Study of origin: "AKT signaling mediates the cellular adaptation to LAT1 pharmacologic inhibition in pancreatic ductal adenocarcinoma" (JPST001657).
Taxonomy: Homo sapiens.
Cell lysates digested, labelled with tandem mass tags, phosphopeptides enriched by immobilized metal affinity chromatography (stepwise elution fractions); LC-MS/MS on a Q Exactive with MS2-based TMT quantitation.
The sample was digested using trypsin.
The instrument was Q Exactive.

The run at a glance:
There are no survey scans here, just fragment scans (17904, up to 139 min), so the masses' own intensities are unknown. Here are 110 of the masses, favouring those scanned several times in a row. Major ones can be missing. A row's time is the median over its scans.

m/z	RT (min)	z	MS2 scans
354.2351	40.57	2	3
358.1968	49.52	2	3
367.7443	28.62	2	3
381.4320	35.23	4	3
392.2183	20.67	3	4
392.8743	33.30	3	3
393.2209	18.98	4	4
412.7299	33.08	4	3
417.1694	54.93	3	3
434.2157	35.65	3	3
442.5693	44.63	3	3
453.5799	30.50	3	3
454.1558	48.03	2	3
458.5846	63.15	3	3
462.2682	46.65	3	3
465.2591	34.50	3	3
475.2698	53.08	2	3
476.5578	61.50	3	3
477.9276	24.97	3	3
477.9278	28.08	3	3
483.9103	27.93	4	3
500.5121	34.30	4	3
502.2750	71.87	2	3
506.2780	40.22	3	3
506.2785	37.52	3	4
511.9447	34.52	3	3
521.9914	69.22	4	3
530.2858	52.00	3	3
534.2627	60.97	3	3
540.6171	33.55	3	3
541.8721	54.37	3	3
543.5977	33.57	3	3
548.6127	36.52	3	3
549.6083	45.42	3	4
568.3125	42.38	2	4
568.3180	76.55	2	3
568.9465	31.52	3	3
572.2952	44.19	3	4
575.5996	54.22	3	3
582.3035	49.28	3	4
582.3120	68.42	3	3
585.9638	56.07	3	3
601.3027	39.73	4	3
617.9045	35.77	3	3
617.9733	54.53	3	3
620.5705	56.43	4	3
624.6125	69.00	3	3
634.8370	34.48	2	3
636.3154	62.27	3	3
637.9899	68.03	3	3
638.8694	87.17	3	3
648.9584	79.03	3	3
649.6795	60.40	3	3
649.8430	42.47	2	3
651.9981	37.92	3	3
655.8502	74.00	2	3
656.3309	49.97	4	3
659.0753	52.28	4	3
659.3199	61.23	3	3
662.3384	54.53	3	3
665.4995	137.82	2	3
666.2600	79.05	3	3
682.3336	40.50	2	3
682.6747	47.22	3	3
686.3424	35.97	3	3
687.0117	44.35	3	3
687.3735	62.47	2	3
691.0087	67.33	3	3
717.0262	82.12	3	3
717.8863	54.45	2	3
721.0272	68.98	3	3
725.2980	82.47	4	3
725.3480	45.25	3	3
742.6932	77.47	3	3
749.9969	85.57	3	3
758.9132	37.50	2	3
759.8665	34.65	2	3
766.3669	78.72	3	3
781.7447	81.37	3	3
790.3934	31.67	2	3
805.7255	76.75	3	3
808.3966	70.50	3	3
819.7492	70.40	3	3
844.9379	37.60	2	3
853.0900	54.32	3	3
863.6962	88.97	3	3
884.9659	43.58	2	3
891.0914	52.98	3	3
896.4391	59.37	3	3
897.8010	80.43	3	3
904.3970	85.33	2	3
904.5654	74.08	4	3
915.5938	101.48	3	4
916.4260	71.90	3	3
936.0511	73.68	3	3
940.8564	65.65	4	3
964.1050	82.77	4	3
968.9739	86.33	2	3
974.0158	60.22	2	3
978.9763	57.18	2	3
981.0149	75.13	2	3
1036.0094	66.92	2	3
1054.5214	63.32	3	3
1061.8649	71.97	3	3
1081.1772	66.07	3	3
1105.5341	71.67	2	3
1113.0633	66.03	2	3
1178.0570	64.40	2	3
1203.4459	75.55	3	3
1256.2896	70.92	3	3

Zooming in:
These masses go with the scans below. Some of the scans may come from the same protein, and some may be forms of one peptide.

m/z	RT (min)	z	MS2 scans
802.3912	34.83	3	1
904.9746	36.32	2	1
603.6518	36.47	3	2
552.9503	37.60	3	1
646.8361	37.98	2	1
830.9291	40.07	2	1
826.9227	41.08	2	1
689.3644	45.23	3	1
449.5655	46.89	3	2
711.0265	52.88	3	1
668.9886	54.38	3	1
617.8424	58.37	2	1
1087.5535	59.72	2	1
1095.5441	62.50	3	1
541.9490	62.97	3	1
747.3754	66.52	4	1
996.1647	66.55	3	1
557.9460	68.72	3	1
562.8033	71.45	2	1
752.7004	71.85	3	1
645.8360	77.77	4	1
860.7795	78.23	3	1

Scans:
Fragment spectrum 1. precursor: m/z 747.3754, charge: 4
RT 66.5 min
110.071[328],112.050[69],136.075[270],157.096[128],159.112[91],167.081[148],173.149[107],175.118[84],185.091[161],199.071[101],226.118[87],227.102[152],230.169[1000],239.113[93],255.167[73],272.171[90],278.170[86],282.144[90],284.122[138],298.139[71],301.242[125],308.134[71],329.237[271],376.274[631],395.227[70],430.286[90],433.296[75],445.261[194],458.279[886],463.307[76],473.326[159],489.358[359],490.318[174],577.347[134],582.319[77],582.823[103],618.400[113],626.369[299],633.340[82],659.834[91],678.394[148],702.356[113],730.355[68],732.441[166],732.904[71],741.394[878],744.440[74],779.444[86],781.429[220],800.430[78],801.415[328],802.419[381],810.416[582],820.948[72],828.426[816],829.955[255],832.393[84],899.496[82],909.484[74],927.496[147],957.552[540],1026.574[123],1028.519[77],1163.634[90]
Peak annotations: 110.07 = immonium H, 157.10 = int SP-CO, 167.08 = int SP-H2O, 185.09 = int SP, 226.12 = int PQ, 227.10 = int EP, 230.17 = tag ion, 239.11 = int TH, 282.14 = int SPP, 284.12 = int PAD, 298.14 = int EPA, 301.24 = a(1), 329.24 = b(1), 376.27 = y(1), 395.23 = int PPSI, 430.29 = a(2), 458.28 = b(2), 489.36 = y(2), 582.32 = y(8)-H3PO4^2+, 582.82 = y(8)-H3PO4^2+ isotope, 618.40 = y(3), 626.37 = b(4), 732.44 = y(4), 732.90 = y(11)-H3PO4^2+, 741.39 = b(5), 781.43 = y(12)-H3PO4^2+, 800.43 = a(6), 810.42 = b(6)-H2O, 828.43 = b(6), 829.96 = y(13)-H3PO4^2+, 899.50 = a(7), 909.48 = b(7)-H2O, 927.50 = b(7), 957.55 = y(6), 1026.57 = y(7)-H3PO4, 1163.63 = y(8)-H3PO4
Best hit: (tmt)-VEPADSVESSPPSITHS(ph)PQNELK(tmt), probability 99%

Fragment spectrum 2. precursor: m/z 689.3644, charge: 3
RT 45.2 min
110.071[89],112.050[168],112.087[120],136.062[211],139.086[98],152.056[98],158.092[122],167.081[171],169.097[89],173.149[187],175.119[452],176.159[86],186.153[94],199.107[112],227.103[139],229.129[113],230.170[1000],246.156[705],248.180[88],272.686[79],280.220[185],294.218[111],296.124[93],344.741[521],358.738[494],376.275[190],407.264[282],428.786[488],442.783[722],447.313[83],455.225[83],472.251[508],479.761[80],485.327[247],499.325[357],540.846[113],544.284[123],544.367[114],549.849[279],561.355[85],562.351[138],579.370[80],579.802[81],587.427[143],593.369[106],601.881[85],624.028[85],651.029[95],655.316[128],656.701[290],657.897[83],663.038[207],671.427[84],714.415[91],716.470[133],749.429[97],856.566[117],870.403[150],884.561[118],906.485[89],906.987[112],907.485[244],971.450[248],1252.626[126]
Peak annotations: 112.09 = immonium R-NH3, 158.09 = y(1)-NH3, 169.10 = int PA, 175.12 = y(1), 199.11 = int EP-CO, 227.10 = int EP, 229.13 = y(2)-NH3, 230.17 = tag ion, 246.16 = y(2), 294.22 = b(1)^2+, 358.74 = b(2)^2+, 407.26 = b(3)^2+, 442.78 = b(4)^2+, 455.23 = y(4)-NH3, 472.25 = y(4), 499.33 = b(5)^2+, 540.85 = b(6)-H2O^2+, 549.85 = b(6)^2+, 587.43 = b(1), 593.37 = b(7)^2+, 655.32 = y(6)-H3PO4, 656.70 = parent-H3PO4^3+, 714.42 = b(9)^2+, 716.47 = b(2), 856.57 = a(4), 870.40 = y(8)-H3PO4, 884.56 = b(4), 971.45 = y(9)-H3PO4, 1252.63 = y(12)-H3PO4
Best hit: (tmt)-K(tmt)EPAITSQNS(ph)PEAR, probability 99%

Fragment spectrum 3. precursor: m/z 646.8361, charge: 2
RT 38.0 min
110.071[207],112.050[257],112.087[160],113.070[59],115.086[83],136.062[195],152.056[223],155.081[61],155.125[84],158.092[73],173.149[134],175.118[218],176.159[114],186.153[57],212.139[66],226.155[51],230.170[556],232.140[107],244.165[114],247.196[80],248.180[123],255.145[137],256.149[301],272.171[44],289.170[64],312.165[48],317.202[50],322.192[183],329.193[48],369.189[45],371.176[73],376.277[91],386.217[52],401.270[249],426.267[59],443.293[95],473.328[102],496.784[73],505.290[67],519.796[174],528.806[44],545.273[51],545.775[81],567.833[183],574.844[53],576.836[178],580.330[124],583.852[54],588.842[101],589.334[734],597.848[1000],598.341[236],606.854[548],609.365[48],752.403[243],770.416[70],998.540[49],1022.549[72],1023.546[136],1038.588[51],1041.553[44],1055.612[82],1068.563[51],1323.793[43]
Peak annotations: 112.09 = immonium R-NH3, 158.09 = y(1)-NH3, 175.12 = y(1), 230.17 = tag ion, 255.15 = y(2)-NH3, 272.17 = y(2), 312.17 = y(3)-NH3, 329.19 = y(3), 369.19 = y(4)-NH3, 386.22 = y(4), 426.27 = b(2)-NH3, 443.29 = b(2), 597.85 = parent-H3PO4^2+, 609.37 = b(4)-H3PO4, 752.40 = y(8)-H3PO4
Best hit: (tmt)-GRPS(ph)LSGGPR, probability 75% / (tmt)-GRPSLS(ph)GGPR, probability 20%
The fragments leave the site open.

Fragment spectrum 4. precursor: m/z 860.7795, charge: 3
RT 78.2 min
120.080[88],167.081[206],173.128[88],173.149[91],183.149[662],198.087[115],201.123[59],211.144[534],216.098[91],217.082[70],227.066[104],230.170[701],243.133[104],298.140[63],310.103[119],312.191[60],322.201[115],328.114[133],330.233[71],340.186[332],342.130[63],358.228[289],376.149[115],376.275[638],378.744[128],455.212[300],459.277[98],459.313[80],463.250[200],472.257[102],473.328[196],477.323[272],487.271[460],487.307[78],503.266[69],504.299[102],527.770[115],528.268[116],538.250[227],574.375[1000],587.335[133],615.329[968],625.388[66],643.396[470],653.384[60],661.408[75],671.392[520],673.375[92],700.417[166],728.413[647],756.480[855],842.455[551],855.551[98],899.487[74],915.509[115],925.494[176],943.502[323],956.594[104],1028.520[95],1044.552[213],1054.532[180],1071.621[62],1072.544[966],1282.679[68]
Peak annotations: 173.13 = int TV-CO, 183.15 = int PL-CO, 198.09 = int NT-H2O, 201.12 = int TV, 211.14 = int PL, 216.10 = int NT, 217.08 = int DT, 230.17 = tag ion, 243.13 = int LE, 322.20 = y(4)-H3PO4^2+, 330.23 = a(1), 340.19 = int EPL, 358.23 = b(1), 376.28 = y(1), 378.74 = y(5)-H3PO4^2+, 455.21 = int PLED, 459.28 = a(2), 459.31 = y(2)-H2O, 477.32 = y(2), 487.27 = b(2), 574.38 = y(3), 587.34 = a(3), 615.33 = b(3), 643.40 = y(4)-H3PO4, 700.42 = a(4), 728.41 = b(4), 756.48 = y(5)-H3PO4, 842.46 = b(5), 855.55 = y(6)-H3PO4, 915.51 = a(6), 925.49 = b(6)-H2O, 943.50 = b(6), 956.59 = y(7)-H3PO4, 1044.55 = a(7), 1054.53 = b(7)-H2O, 1071.62 = y(8)-H3PO4, 1072.54 = b(7), 1282.68 = b(9)
Best hit: (tmt)-QEQINTEPLEDTVLS(ph)PTK(tmt), probability 99%

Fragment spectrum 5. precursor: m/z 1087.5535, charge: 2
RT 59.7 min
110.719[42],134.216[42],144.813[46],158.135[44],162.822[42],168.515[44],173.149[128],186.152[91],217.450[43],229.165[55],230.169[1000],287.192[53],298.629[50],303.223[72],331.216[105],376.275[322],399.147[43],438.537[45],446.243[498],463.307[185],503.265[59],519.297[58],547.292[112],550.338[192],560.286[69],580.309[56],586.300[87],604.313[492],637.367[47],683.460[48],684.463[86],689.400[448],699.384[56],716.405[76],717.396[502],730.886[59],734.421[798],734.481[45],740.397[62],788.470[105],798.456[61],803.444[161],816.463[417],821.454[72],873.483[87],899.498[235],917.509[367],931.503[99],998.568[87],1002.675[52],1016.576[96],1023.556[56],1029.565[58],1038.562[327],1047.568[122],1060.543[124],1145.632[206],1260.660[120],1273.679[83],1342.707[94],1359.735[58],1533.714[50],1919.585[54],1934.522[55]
Peak annotations: 230.17 = tag ion, 303.22 = a(1), 331.22 = b(1), 376.28 = y(1), 446.24 = b(2), 463.31 = y(2), 519.30 = a(3), 547.29 = b(3), 550.34 = y(3), 580.31 = y(9)-H3PO4^2+, 586.30 = b(4)-H2O, 604.31 = b(4), 637.37 = y(4), 689.40 = a(5), 699.38 = b(5)-H2O, 716.41 = y(5)-H2O, 717.40 = b(5), 734.42 = y(5), 788.47 = a(6), 798.46 = b(6)-H2O, 803.44 = y(6)-H3PO4, 816.46 = b(6), 899.50 = b(7)-H2O, 917.51 = b(7), 931.50 = y(7)-H3PO4, 998.57 = b(8)-H2O, 1016.58 = b(8), 1038.56 = parent-H3PO4^2+, 1060.54 = y(8)-H3PO4, 1260.66 = y(10)-H3PO4, 1273.68 = b(10), 1342.71 = b(11)-H3PO4, 1359.74 = y(11)-H3PO4
Best hit: (tmt)-TDTGIVTVEQS(ph)PSSSK(tmt), probability 99%

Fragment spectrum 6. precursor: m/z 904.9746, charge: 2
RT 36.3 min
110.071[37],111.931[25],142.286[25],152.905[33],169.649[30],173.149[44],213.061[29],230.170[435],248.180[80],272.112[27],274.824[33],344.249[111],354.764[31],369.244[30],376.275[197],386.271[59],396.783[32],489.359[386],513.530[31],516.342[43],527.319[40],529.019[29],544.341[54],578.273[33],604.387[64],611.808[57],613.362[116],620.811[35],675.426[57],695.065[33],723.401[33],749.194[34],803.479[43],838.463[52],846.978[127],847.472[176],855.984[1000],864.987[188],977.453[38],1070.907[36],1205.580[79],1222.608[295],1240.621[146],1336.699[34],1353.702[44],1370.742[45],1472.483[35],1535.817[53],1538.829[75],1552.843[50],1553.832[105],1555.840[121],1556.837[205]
Peak annotations: 110.07 = immonium H, 230.17 = tag ion, 376.28 = y(1), 386.27 = b(1), 489.36 = y(2), 516.34 = a(3), 527.32 = b(3)-NH3, 544.34 = b(3), 604.39 = y(3), 611.81 = b(10)-H3PO4^2+, 613.36 = b(4)-H3PO4, 675.43 = y(4), 803.48 = y(5), 855.98 = parent-H3PO4^2+, 1222.61 = b(10)-H3PO4
Best hit: (tmt)-RSAS(ph)ASHQADIK(tmt), probability 55% / (tmt)-RSASAS(ph)HQADIK(tmt), probability 45%
The fragments leave the site open.

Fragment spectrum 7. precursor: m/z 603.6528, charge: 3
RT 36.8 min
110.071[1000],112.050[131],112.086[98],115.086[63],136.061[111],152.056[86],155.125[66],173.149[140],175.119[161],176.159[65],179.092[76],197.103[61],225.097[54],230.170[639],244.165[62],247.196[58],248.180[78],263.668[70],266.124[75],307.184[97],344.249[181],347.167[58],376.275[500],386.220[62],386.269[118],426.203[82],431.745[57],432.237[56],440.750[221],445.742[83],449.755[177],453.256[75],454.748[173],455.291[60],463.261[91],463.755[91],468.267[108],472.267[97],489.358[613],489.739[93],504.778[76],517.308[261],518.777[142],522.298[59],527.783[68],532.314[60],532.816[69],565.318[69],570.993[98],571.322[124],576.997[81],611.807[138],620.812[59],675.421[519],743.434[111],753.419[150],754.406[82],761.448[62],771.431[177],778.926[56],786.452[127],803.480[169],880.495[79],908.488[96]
Peak annotations: 110.07 = immonium H, 112.09 = immonium R-NH3, 197.10 = int SH-CO, 225.10 = int SH, 230.17 = tag ion, 263.67 = b(3)-H3PO4^2+, 266.12 = int HQ, 307.18 = b(4)-H3PO4^2+, 347.17 = b(4)-H2O^2+, 376.28 = y(1), 386.22 = b(6)-H3PO4^2+, 386.27 = b(1), 426.20 = b(6)-H2O^2+, 454.75 = b(7)-H3PO4^2+, 455.29 = b(2)-H3PO4, 489.36 = y(2), 518.78 = b(8)-H3PO4^2+, 570.99 = parent-H3PO4^3+, 611.81 = b(10)-H3PO4^2+, 675.42 = y(4), 771.43 = b(6)-H3PO4, 786.45 = y(5)-NH3, 803.48 = y(5), 908.49 = b(7)-H3PO4
Best hit: (tmt)-RS(ph)ASASHQADIK(tmt), probability 90% / (tmt)-RSAS(ph)ASHQADIK(tmt), probability 5%
The fragments leave the site open.

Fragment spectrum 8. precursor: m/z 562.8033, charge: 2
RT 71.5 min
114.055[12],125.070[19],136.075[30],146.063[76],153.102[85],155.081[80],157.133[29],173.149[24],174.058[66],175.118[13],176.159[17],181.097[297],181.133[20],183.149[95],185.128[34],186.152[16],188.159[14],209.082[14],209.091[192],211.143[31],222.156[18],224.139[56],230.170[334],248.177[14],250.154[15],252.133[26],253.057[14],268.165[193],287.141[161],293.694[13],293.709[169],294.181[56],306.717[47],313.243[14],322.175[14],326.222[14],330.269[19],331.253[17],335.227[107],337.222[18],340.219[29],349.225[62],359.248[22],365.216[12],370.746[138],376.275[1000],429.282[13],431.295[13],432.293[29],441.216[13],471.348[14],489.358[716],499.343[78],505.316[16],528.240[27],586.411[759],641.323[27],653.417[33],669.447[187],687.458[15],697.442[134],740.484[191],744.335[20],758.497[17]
Peak annotations: 146.06 = a(1), 157.13 = int IA-CO, 174.06 = b(1), 183.15 = int PL-CO, 185.13 = int IA, 211.14 = int PL, 230.17 = tag ion, 253.06 = int AT(ph), 287.14 = b(2), 335.23 = y(4)-H3PO4^2+, 359.25 = y(1)-NH3, 370.75 = y(5)-H3PO4^2+, 376.28 = y(1), 441.22 = b(4)-H3PO4, 471.35 = y(2)-H2O, 489.36 = y(2), 586.41 = y(3), 669.45 = y(4)-H3PO4, 740.48 = y(5)-H3PO4
Best hit: (ac)-MIAT(ph)PLK(tmt), probability 99%

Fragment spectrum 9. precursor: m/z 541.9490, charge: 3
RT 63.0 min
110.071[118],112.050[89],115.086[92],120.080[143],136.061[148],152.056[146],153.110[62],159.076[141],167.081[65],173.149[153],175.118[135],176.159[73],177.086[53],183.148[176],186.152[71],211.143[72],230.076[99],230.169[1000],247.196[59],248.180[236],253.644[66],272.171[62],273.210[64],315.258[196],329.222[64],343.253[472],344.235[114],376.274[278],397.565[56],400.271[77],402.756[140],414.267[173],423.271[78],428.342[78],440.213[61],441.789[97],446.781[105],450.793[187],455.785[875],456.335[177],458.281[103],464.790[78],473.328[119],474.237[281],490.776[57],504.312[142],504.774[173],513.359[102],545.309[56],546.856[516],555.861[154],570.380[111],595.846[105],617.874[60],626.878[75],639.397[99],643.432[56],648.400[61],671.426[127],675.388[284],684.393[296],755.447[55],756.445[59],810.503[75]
Peak annotations: 159.08 = y(2)-H2O, 177.09 = y(2), 230.17 = tag ion, 315.26 = a(1), 343.25 = b(1), 414.27 = b(6)^2+, 428.34 = a(2), 440.21 = int PIND, 455.79 = b(7)-H3PO4^2+, 456.34 = b(2), 504.31 = b(8)-H3PO4^2+, 504.77 = b(7)^2+, 513.36 = b(3), 570.38 = b(4), 617.87 = b(10)-H3PO4^2+, 643.43 = a(5), 671.43 = b(5), 675.39 = b(11)-H3PO4^2+, 810.50 = b(6)-NH3
Best hit: (tmt)-LLGGTRT(ph)PINDAS, probability 99%

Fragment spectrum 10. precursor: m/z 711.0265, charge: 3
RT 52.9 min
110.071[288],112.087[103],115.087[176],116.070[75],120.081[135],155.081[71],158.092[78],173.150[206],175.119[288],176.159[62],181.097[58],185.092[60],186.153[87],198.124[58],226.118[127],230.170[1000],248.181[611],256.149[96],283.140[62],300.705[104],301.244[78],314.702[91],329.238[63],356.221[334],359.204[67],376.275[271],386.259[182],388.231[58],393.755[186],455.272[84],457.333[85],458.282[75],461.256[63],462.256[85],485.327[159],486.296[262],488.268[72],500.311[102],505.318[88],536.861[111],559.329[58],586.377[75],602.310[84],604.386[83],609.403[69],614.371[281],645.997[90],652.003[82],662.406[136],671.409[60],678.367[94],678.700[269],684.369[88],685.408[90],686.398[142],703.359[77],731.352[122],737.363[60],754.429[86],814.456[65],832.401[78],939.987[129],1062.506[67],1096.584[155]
Peak annotations: 112.09 = immonium R-NH3, 120.08 = immonium F, 230.17 = tag ion, 376.28 = y(1), 486.30 = y(6)^2+, 488.27 = b(3), 505.32 = y(2), 586.38 = y(3)-H2O, 602.31 = b(4), 604.39 = y(3), 678.37 = parent-H3PO4^3+, 703.36 = a(5), 731.35 = b(5), 832.40 = b(6), 1062.51 = b(8)-H3PO4
Best hit: (tmt)-SGNNETFT(ph)PNRVEK(tmt), probability 98%

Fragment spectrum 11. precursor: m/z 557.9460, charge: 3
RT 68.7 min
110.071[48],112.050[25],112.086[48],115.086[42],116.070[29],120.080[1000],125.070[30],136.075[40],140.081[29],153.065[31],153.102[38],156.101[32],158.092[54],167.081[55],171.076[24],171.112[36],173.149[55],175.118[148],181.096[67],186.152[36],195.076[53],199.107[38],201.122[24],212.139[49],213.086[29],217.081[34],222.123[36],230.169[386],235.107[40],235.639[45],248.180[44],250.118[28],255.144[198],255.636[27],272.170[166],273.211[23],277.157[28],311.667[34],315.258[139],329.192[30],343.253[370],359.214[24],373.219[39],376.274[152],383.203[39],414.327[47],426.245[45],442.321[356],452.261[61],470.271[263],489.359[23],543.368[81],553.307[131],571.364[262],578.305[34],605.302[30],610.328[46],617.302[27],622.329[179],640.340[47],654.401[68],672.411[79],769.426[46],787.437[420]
Peak annotations: 112.09 = immonium R-NH3, 120.08 = immonium F, 158.09 = y(1)-NH3, 171.11 = int PT-CO, 175.12 = y(1), 181.10 = int PT-H2O, 199.11 = int PT, 217.08 = int TD, 230.17 = tag ion, 235.11 = int FS, 235.64 = y(4)^2+, 255.14 = y(2)-NH3, 272.17 = y(2), 277.16 = y(5)-H3PO4^2+, 315.26 = a(1), 343.25 = b(1), 373.22 = y(3), 414.33 = a(2), 442.32 = b(2), 452.26 = y(4)-H2O, 470.27 = y(4), 543.37 = a(3), 553.31 = y(5)-H3PO4, 571.36 = b(3), 640.34 = y(6)-H3PO4, 654.40 = b(4)-H2O, 672.41 = b(4), 769.43 = b(5)-H2O, 787.44 = b(5)
Best hit: (tmt)-LVETDFST(ph)PTPR, probability 98%

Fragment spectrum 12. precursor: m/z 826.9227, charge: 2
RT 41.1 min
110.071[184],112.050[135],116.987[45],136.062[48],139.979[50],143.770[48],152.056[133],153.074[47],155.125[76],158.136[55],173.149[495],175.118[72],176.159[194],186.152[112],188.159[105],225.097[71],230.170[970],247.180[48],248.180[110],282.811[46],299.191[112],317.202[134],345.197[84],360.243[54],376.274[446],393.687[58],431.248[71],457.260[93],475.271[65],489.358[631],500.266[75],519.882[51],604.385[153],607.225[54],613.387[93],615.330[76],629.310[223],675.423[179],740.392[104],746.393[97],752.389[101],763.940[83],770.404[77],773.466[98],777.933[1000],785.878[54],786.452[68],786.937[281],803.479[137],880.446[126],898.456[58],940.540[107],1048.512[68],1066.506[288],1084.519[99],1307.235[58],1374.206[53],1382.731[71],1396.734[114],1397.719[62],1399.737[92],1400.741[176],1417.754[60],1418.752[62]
Compared with scan 7, the neutral mass is about 156.11 Da lighter. Recurring here: scan 7's y(1), y(2), y(4) and y(5).
Peak annotations: 110.07 = immonium H, 230.17 = tag ion, 317.20 = b(1), 360.24 = a(2), 376.27 = y(1), 457.26 = b(3)-H2O, 475.27 = b(3), 489.36 = y(2), 604.39 = y(3), 615.33 = b(5)-H3PO4, 675.42 = y(4), 752.39 = b(6)-H3PO4, 777.93 = parent-H3PO4^2+, 786.45 = y(5)-NH3, 803.48 = y(5), 880.45 = b(7)-H3PO4, 940.54 = y(6), 1066.51 = b(9)-H3PO4
Best hit: (tmt)-SASAS(ph)HQADIK(tmt), probability 85% / (tmt)-SAS(ph)ASHQADIK(tmt), probability 15%
The fragments leave the site open.

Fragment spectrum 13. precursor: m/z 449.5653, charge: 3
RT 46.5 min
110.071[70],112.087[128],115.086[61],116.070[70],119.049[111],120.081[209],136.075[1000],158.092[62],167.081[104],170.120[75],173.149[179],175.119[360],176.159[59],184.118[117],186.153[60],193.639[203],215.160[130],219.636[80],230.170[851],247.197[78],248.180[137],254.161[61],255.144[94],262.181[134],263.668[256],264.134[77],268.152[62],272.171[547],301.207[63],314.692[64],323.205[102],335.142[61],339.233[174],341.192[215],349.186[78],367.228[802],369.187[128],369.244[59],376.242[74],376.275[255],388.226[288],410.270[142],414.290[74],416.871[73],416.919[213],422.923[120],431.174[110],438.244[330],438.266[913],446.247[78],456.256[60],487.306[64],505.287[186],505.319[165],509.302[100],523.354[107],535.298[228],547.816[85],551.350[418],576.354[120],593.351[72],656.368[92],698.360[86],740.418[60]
Peak annotations: 110.07 = immonium H, 112.09 = immonium R-NH3, 136.08 = immonium Y, 158.09 = y(1)-NH3, 175.12 = y(1), 184.12 = b(1)^2+, 219.64 = b(2)^2+, 230.17 = tag ion, 254.16 = y(2)-H2O, 255.14 = y(2)-NH3, 268.15 = y(5)-H3PO4^2+, 272.17 = y(2), 339.23 = a(1), 341.19 = y(3)-H3PO4, 367.23 = b(1), 410.27 = a(2), 438.24 = y(4)-H3PO4, 438.27 = b(2), 523.35 = a(3), 535.30 = y(5)-H3PO4, 551.35 = b(3), 698.36 = y(6)-H3PO4
Best hit: (tmt)-HALYPPS(ph)PR, probability 99%

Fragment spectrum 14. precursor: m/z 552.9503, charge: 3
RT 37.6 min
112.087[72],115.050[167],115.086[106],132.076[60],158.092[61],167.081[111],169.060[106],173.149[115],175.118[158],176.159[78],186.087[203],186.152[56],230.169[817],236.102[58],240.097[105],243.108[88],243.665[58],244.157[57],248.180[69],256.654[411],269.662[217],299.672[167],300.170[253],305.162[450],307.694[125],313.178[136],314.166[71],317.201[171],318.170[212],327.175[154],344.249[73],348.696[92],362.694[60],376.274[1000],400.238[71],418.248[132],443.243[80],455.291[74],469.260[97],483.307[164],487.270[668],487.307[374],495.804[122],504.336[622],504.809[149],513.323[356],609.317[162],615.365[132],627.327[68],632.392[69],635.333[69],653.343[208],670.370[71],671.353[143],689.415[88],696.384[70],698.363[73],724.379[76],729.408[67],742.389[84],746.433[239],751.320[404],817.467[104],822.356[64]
Peak annotations: 186.09 = int AGG, 230.17 = tag ion, 243.11 = int GGQ, 244.16 = y(2)-NH3^2+, 317.20 = b(1), 376.27 = y(1), 400.24 = b(2)-H2O, 418.25 = b(2), 487.27 = b(3)-H3PO4, 487.31 = y(2)-NH3, 504.34 = y(2), 615.37 = y(3)-NH3, 632.39 = y(3), 671.35 = b(5)-H3PO4, 689.42 = y(4), 729.41 = y(5)-NH3, 742.39 = b(6)-H3PO4, 746.43 = y(5), 751.32 = b(5)-H2O, 817.47 = y(6), 822.36 = b(6)-H2O
Best hit: (tmt)-STS(ph)PSAAGGQQK(tmt), probability 98%

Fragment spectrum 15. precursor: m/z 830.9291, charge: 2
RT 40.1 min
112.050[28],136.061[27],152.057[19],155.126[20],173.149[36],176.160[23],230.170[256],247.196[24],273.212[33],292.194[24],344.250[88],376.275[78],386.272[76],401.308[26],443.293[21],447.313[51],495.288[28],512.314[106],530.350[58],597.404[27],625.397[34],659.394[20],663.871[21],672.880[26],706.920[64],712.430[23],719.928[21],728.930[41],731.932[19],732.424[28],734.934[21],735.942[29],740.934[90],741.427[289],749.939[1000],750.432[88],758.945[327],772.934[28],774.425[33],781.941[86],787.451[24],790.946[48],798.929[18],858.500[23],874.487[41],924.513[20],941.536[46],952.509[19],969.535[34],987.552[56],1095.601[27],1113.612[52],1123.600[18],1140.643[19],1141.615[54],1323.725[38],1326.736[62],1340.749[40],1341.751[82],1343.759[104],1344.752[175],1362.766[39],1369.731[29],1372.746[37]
Peak annotations: 230.17 = tag ion, 376.28 = y(1), 386.27 = b(1), 443.29 = b(2), 447.31 = y(2), 512.31 = b(3)-H3PO4, 530.35 = y(3)-CH4SO, 625.40 = b(4)-H3PO4, 659.39 = y(4)-CH4SO, 712.43 = b(5)-H3PO4, 781.94 = parent-H3PO4^2+, 787.45 = y(5)-CH4SO, 798.93 = parent-CH4SO^2+, 874.49 = y(6)-CH4SO, 969.54 = b(7)-H3PO4
Best hit: (tmt)-RGS(ph)LSQEM(ox)AK(tmt), probability 70% / (tmt)-RGSLS(ph)QEM(ox)AK(tmt), probability 15%
The fragments leave the site open.

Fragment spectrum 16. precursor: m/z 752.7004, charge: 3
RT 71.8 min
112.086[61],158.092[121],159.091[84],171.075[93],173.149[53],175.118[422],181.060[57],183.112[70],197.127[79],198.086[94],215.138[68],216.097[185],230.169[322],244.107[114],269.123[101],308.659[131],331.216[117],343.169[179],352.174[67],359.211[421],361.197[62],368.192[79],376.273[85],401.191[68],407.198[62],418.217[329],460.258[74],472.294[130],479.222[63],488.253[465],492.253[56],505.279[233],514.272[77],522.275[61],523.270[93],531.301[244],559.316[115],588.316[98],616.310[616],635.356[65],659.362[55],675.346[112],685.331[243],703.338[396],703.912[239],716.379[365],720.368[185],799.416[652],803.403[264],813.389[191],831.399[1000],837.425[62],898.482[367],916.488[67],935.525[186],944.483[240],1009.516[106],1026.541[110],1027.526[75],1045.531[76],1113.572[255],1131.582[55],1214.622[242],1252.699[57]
Peak annotations: 112.09 = immonium R-NH3, 158.09 = y(1)-NH3, 159.09 = immonium W, 175.12 = y(1), 197.13 = int IT-H2O, 198.09 = int QS-H2O, 215.14 = int IT, 216.10 = int QS, 230.17 = tag ion, 244.11 = int GW, 331.22 = a(1), 359.21 = b(1), 361.20 = y(2), 401.19 = y(3)-NH3, 418.22 = y(3), 460.26 = a(2), 488.25 = b(2), 514.27 = y(4)-NH3, 531.30 = y(4), 588.32 = a(3), 616.31 = b(3), 659.36 = y(5), 675.35 = a(4), 685.33 = b(4)-H2O, 703.34 = b(4), 716.38 = y(6), 799.42 = y(7)-H3PO4, 803.40 = a(5), 813.39 = b(5)-H2O, 831.40 = b(5), 898.48 = y(8)-H3PO4, 916.49 = a(6), 944.48 = b(6), 1026.54 = y(9)-H3PO4, 1027.53 = b(7)-H2O, 1045.53 = b(7), 1113.57 = y(10)-H3PO4, 1214.62 = y(11)-H3PO4
Best hit: (tmt)-EEQSQITSQVT(ph)GQIGWR, probability 99%

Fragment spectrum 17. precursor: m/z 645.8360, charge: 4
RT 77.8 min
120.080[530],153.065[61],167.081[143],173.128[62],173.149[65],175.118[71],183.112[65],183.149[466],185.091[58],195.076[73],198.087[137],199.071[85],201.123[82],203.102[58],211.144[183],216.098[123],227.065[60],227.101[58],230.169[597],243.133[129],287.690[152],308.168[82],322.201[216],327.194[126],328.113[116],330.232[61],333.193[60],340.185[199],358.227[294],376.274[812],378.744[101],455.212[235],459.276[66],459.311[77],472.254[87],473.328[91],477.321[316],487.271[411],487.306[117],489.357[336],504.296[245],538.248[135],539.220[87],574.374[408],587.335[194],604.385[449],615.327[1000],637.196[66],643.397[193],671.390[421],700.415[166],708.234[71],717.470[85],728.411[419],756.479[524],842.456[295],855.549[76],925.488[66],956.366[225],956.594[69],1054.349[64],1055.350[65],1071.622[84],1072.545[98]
Same neutral mass as scan 4, at another charge and at about the same time. The peaks in common include that scan's b(2), b(3), b(4), b(5), b(7), y(1), y(2) and y(3).
Peak annotations: 173.13 = int TV-CO, 183.11 = int TV-H2O, 183.15 = int PL-CO, 198.09 = int NT-H2O, 201.12 = int TV, 211.14 = int PL, 216.10 = int NT, 227.10 = int EP, 230.17 = tag ion, 243.13 = int LE, 287.69 = y(3)^2+, 322.20 = y(4)-H3PO4^2+, 330.23 = a(1), 340.19 = int EPL, 358.23 = b(1), 376.27 = y(1), 378.74 = y(5)-H3PO4^2+, 455.21 = int PLED, 459.28 = a(2), 459.31 = y(2)-H2O, 477.32 = y(2), 487.27 = b(2), 574.37 = y(3), 587.34 = a(3), 615.33 = b(3), 643.40 = y(4)-H3PO4, 700.42 = a(4), 728.41 = b(4), 756.48 = y(5)-H3PO4, 842.46 = b(5), 855.55 = y(6)-H3PO4, 925.49 = b(6)-H2O, 956.59 = y(7)-H3PO4, 1071.62 = y(8)-H3PO4, 1072.55 = b(7)
Best hit: (tmt)-QEQINTEPLEDTVLS(ph)PTK(tmt), probability 99%

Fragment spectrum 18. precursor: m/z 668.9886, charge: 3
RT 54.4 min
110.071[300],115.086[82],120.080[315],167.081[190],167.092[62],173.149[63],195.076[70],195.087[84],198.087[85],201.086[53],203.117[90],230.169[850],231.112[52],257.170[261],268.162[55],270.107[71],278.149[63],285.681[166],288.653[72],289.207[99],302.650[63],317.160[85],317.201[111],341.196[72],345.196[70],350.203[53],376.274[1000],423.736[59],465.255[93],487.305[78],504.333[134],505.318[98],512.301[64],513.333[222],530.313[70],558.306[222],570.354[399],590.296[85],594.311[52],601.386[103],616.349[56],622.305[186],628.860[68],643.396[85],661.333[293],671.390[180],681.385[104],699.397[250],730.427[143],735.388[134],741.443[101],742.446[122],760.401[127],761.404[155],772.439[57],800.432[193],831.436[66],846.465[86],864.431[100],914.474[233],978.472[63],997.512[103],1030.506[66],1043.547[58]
Peak annotations: 110.07 = immonium H, 120.08 = immonium F, 167.09 = int GH-CO, 195.09 = int GH, 230.17 = tag ion, 257.17 = y(2)^2+, 285.68 = y(3)^2+, 289.21 = a(1), 317.20 = b(1), 341.20 = y(4)-H2O^2+, 350.20 = y(4)^2+, 376.27 = y(1), 423.74 = y(5)^2+, 465.26 = y(6)-H3PO4^2+, 513.33 = y(2), 558.31 = b(4)-CH4SO, 570.35 = y(3), 594.31 = a(4), 622.31 = b(4), 671.39 = b(5)-CH4SO, 681.39 = y(4)-H2O, 699.40 = y(4), 735.39 = b(5), 800.43 = b(6)-CH4SO, 846.47 = y(5), 864.43 = b(6), 914.47 = b(7)-CH4SO, 978.47 = b(7), 1043.55 = y(7)-H3PO4
Best hit: (tmt)-SM(ox)GTLENT(ph)FEGHK(tmt), probability 99%

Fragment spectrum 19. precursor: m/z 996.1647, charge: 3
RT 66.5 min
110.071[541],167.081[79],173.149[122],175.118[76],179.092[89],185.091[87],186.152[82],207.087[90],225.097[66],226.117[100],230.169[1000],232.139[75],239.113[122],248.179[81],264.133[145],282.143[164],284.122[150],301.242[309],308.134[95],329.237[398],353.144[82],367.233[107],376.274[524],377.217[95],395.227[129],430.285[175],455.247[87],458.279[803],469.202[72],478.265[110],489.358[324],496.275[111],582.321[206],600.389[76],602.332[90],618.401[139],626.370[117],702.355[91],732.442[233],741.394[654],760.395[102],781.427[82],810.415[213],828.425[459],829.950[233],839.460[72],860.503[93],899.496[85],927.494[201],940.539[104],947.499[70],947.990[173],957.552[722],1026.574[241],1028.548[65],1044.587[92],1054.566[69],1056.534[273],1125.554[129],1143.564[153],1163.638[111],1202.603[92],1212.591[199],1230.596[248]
Same neutral mass as scan 1, at another charge and at about the same time. The peaks in common include scan 1's b(5), b(6), b(7), y(1), y(2), y(3), y(4) and y(6).
Peak annotations: 110.07 = immonium H, 167.08 = int SP-H2O, 185.09 = int SP, 226.12 = int PQ, 230.17 = tag ion, 239.11 = int TH, 264.13 = int SPP-H2O, 282.14 = int SPP, 284.12 = int PAD, 301.24 = a(1), 329.24 = b(1), 376.27 = y(1), 395.23 = int PPSI, 430.29 = a(2), 458.28 = b(2), 469.20 = int PQNE, 489.36 = y(2), 496.28 = int PPSIT, 582.32 = y(8)-H3PO4^2+, 600.39 = y(3)-H2O, 618.40 = y(3), 626.37 = b(4), 732.44 = y(4), 741.39 = b(5), 781.43 = y(12)-H3PO4^2+, 810.42 = b(6)-H2O, 828.43 = b(6), 829.95 = y(13)-H3PO4^2+, 860.50 = y(5), 899.50 = a(7), 927.49 = b(7), 957.55 = y(6), 1026.57 = y(7)-H3PO4, 1028.55 = a(8), 1056.53 = b(8), 1125.55 = b(9)-H2O, 1143.56 = b(9), 1163.64 = y(8)-H3PO4, 1202.60 = a(10), 1212.59 = b(10)-H2O, 1230.60 = b(10)
Best hit: (tmt)-VEPADSVESSPPSITHS(ph)PQNELK(tmt), probability 98%

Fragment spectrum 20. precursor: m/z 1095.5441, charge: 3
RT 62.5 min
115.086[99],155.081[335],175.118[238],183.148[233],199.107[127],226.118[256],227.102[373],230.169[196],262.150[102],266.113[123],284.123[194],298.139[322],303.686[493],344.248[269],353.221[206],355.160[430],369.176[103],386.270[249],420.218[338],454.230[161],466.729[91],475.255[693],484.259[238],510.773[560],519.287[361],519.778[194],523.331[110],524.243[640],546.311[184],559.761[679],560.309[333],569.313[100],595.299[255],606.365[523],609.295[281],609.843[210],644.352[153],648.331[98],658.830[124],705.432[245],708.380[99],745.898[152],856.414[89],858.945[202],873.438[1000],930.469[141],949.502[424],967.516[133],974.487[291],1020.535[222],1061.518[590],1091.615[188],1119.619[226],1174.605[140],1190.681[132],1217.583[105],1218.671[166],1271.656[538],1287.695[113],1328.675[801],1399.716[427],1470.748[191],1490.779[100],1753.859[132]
Peak annotations: 155.08 = int GP, 175.12 = y(1), 199.11 = int TP, 226.12 = int PQ, 227.10 = int PE, 230.17 = tag ion, 262.15 = y(2), 266.11 = int GPE-H2O, 284.12 = int GPE, 298.14 = int PEA, 303.69 = b(3)-H3PO4^2+, 353.22 = b(4)-H3PO4^2+, 355.16 = int PQE, 369.18 = int PEAA, 386.27 = b(1), 420.22 = y(4), 454.23 = int PQEV, 466.73 = b(5)^2+, 475.26 = b(6)-H3PO4^2+, 510.77 = b(7)-H3PO4^2+, 519.29 = y(5), 523.33 = b(2), 524.24 = b(6)^2+, 559.76 = b(7)^2+, 560.31 = b(8)-H3PO4^2+, 606.37 = b(3)-H3PO4, 609.30 = b(8)^2+, 609.84 = b(9)-H3PO4^2+, 648.33 = y(6), 658.83 = b(9)^2+, 705.43 = b(4)-H3PO4, 745.90 = b(12)-H3PO4^2+, 856.41 = y(8)-NH3, 858.95 = b(14)-H3PO4^2+, 873.44 = y(8), 949.50 = b(6)-H3PO4, 974.49 = y(9), 1020.54 = b(7)-H3PO4, 1061.52 = y(10), 1174.61 = y(11), 1217.58 = b(8), 1218.67 = b(9)-H3PO4, 1271.66 = y(12), 1328.68 = y(13), 1399.72 = y(14), 1470.75 = y(15), 1490.78 = b(12)-H3PO4, 1753.86 = y(18)
Best hit: (tmt)-RHT(ph)VEDAVVSQGPEAAGPLSTPQEVSASR, probability 99%

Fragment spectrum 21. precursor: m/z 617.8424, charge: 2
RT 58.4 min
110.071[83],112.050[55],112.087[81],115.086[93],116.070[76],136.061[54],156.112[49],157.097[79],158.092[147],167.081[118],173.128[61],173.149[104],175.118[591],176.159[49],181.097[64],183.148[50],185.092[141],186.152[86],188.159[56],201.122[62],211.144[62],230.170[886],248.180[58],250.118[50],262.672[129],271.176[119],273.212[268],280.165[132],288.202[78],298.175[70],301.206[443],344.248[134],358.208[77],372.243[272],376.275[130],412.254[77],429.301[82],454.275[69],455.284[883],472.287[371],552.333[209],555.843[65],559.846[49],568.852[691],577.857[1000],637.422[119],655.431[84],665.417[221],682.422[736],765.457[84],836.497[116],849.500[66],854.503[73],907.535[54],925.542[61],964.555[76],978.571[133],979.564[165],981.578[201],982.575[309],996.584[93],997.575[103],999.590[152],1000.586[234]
Peak annotations: 112.09 = immonium R-NH3, 157.10 = int PS-CO, 158.09 = y(1)-NH3, 167.08 = int PS-H2O, 173.13 = int SL-CO, 175.12 = y(1), 183.15 = int PL-CO, 185.09 = int PS, 201.12 = int SL, 211.14 = int PL, 230.17 = tag ion, 271.18 = y(2)-NH3, 273.21 = a(1), 280.17 = int LPS-H2O, 288.20 = y(2), 298.18 = int LPS, 301.21 = b(1), 344.25 = a(2), 358.21 = y(3)-NH3, 372.24 = b(2), 454.28 = y(4)-H2O, 455.28 = b(3)-H3PO4, 472.29 = y(4), 552.33 = b(4)-H3PO4, 568.85 = parent-H3PO4^2+, 665.42 = b(5)-H3PO4, 682.42 = y(6), 765.46 = y(7)-H3PO4, 836.50 = y(8)-H3PO4, 849.50 = b(7)-H3PO4
Best hit: (tmt)-AAT(ph)PLPSLR, probability 99%

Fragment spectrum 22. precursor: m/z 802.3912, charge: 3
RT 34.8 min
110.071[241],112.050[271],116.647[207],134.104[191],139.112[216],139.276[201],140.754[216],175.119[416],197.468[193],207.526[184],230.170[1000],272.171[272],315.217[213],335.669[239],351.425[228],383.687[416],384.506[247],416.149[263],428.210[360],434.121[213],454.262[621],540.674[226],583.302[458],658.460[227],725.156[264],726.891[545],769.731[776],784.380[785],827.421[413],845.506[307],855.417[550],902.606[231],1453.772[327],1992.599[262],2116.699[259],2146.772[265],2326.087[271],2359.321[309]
Peak annotations: 110.07 = immonium H, 175.12 = y(1), 230.17 = tag ion, 272.17 = y(2), 315.22 = y(3)^2+, 335.67 = b(4)^2+, 383.69 = b(5)-H2O^2+, 428.21 = b(6)^2+, 454.26 = b(2), 583.30 = b(3), 726.89 = y(13)-H3PO4^2+, 769.73 = parent-H3PO4^3+, 784.38 = b(5), 827.42 = a(6), 845.51 = y(5), 855.42 = b(6)
Best hit: (tmt)-SHESNAPGS(ph)AGGQASEK(tmt)PR, probability 85% / (tmt)-SHESNAPGSAGGQAS(ph)EK(tmt)PR, probability 10%
The fragments leave the site open.

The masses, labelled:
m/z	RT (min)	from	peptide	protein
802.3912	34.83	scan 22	(tmt)-SHESNAPGS(ph)AGGQASEK(tmt)PR (site uncertain)	MIDEAS
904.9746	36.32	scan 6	(tmt)-RSAS(ph)ASHQADIK(tmt) (site uncertain)	LBR
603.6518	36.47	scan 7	(tmt)-RS(ph)ASASHQADIK(tmt) (site uncertain)	LBR
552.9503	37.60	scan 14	(tmt)-STS(ph)PSAAGGQQK(tmt)	ZNF800
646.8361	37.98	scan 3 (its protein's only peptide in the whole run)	(tmt)-GRPS(ph)LSGGPR (site uncertain)	ZNF276 (rests on one peptide)
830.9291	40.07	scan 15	(tmt)-RGS(ph)LSQEM(ox)AK(tmt) (site uncertain)	BOD1L1
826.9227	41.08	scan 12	(tmt)-SASAS(ph)HQADIK(tmt) (site uncertain)	LBR
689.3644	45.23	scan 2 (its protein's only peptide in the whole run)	(tmt)-K(tmt)EPAITSQNS(ph)PEAR	TCEA1 (rests on one peptide)
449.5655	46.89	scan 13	(tmt)-HALYPPS(ph)PR	USP6NL
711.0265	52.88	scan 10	(tmt)-SGNNETFT(ph)PNRVEK(tmt)	MIS18BP1
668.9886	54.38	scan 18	(tmt)-SM(ox)GTLENT(ph)FEGHK(tmt)	MIS18BP1
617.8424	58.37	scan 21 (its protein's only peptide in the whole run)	(tmt)-AAT(ph)PLPSLR	TSC22D4 (rests on one peptide)
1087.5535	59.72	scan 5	(tmt)-TDTGIVTVEQS(ph)PSSSK(tmt)	BOD1L1
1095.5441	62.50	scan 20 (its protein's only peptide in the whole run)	(tmt)-RHT(ph)VEDAVVSQGPEAAGPLSTPQEVSASR	ANKRD27 (rests on one peptide)
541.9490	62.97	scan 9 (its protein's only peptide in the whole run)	(tmt)-LLGGTRT(ph)PINDAS	SLC35F6 (rests on one peptide)
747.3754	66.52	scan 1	(tmt)-VEPADSVESSPPSITHS(ph)PQNELK(tmt)	ZNF800
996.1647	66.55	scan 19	(tmt)-VEPADSVESSPPSITHS(ph)PQNELK(tmt)	ZNF800
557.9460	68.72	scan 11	(tmt)-LVETDFST(ph)PTPR	MIS18BP1
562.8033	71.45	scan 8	(ac)-MIAT(ph)PLK(tmt)	MIS18BP1
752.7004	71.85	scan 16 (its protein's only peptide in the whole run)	(tmt)-EEQSQITSQVT(ph)GQIGWR	AP2M1 (rests on one peptide)
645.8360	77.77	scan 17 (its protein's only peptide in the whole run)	(tmt)-QEQINTEPLEDTVLS(ph)PTK(tmt)	POLR1G (rests on one peptide)
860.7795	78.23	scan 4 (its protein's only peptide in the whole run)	(tmt)-QEQINTEPLEDTVLS(ph)PTK(tmt)	POLR1G (rests on one peptide)

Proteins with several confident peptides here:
- Scans 1, 14 and 19: 2 peptides of Zinc finger protein 800 (ZNF800, Q2TB10). These scans cover residues 410-432 and 460-471 of its 664 residues.
- Scans 5 and 15: 2 peptides of Biorientation of chromosomes in cell division protein 1-like 1 (BOD1L1, Q8NFC6). These scans cover residues 1075-1084 and 2895-2910 of its 3051 residues.
- Scans 6, 7 and 12: 2 peptides of Delta(14)-sterol reductase LBR (LBR, Q14739). These scans cover residues 96-107 of its 615 residues.
- Scans 8, 10, 11 and 18: 4 peptides of Mis18-binding protein 1 (MIS18BP1, Q6P0N0). These scans cover residues 1-7, 142-155, 695-707 and 1080-1091 of its 1132 residues.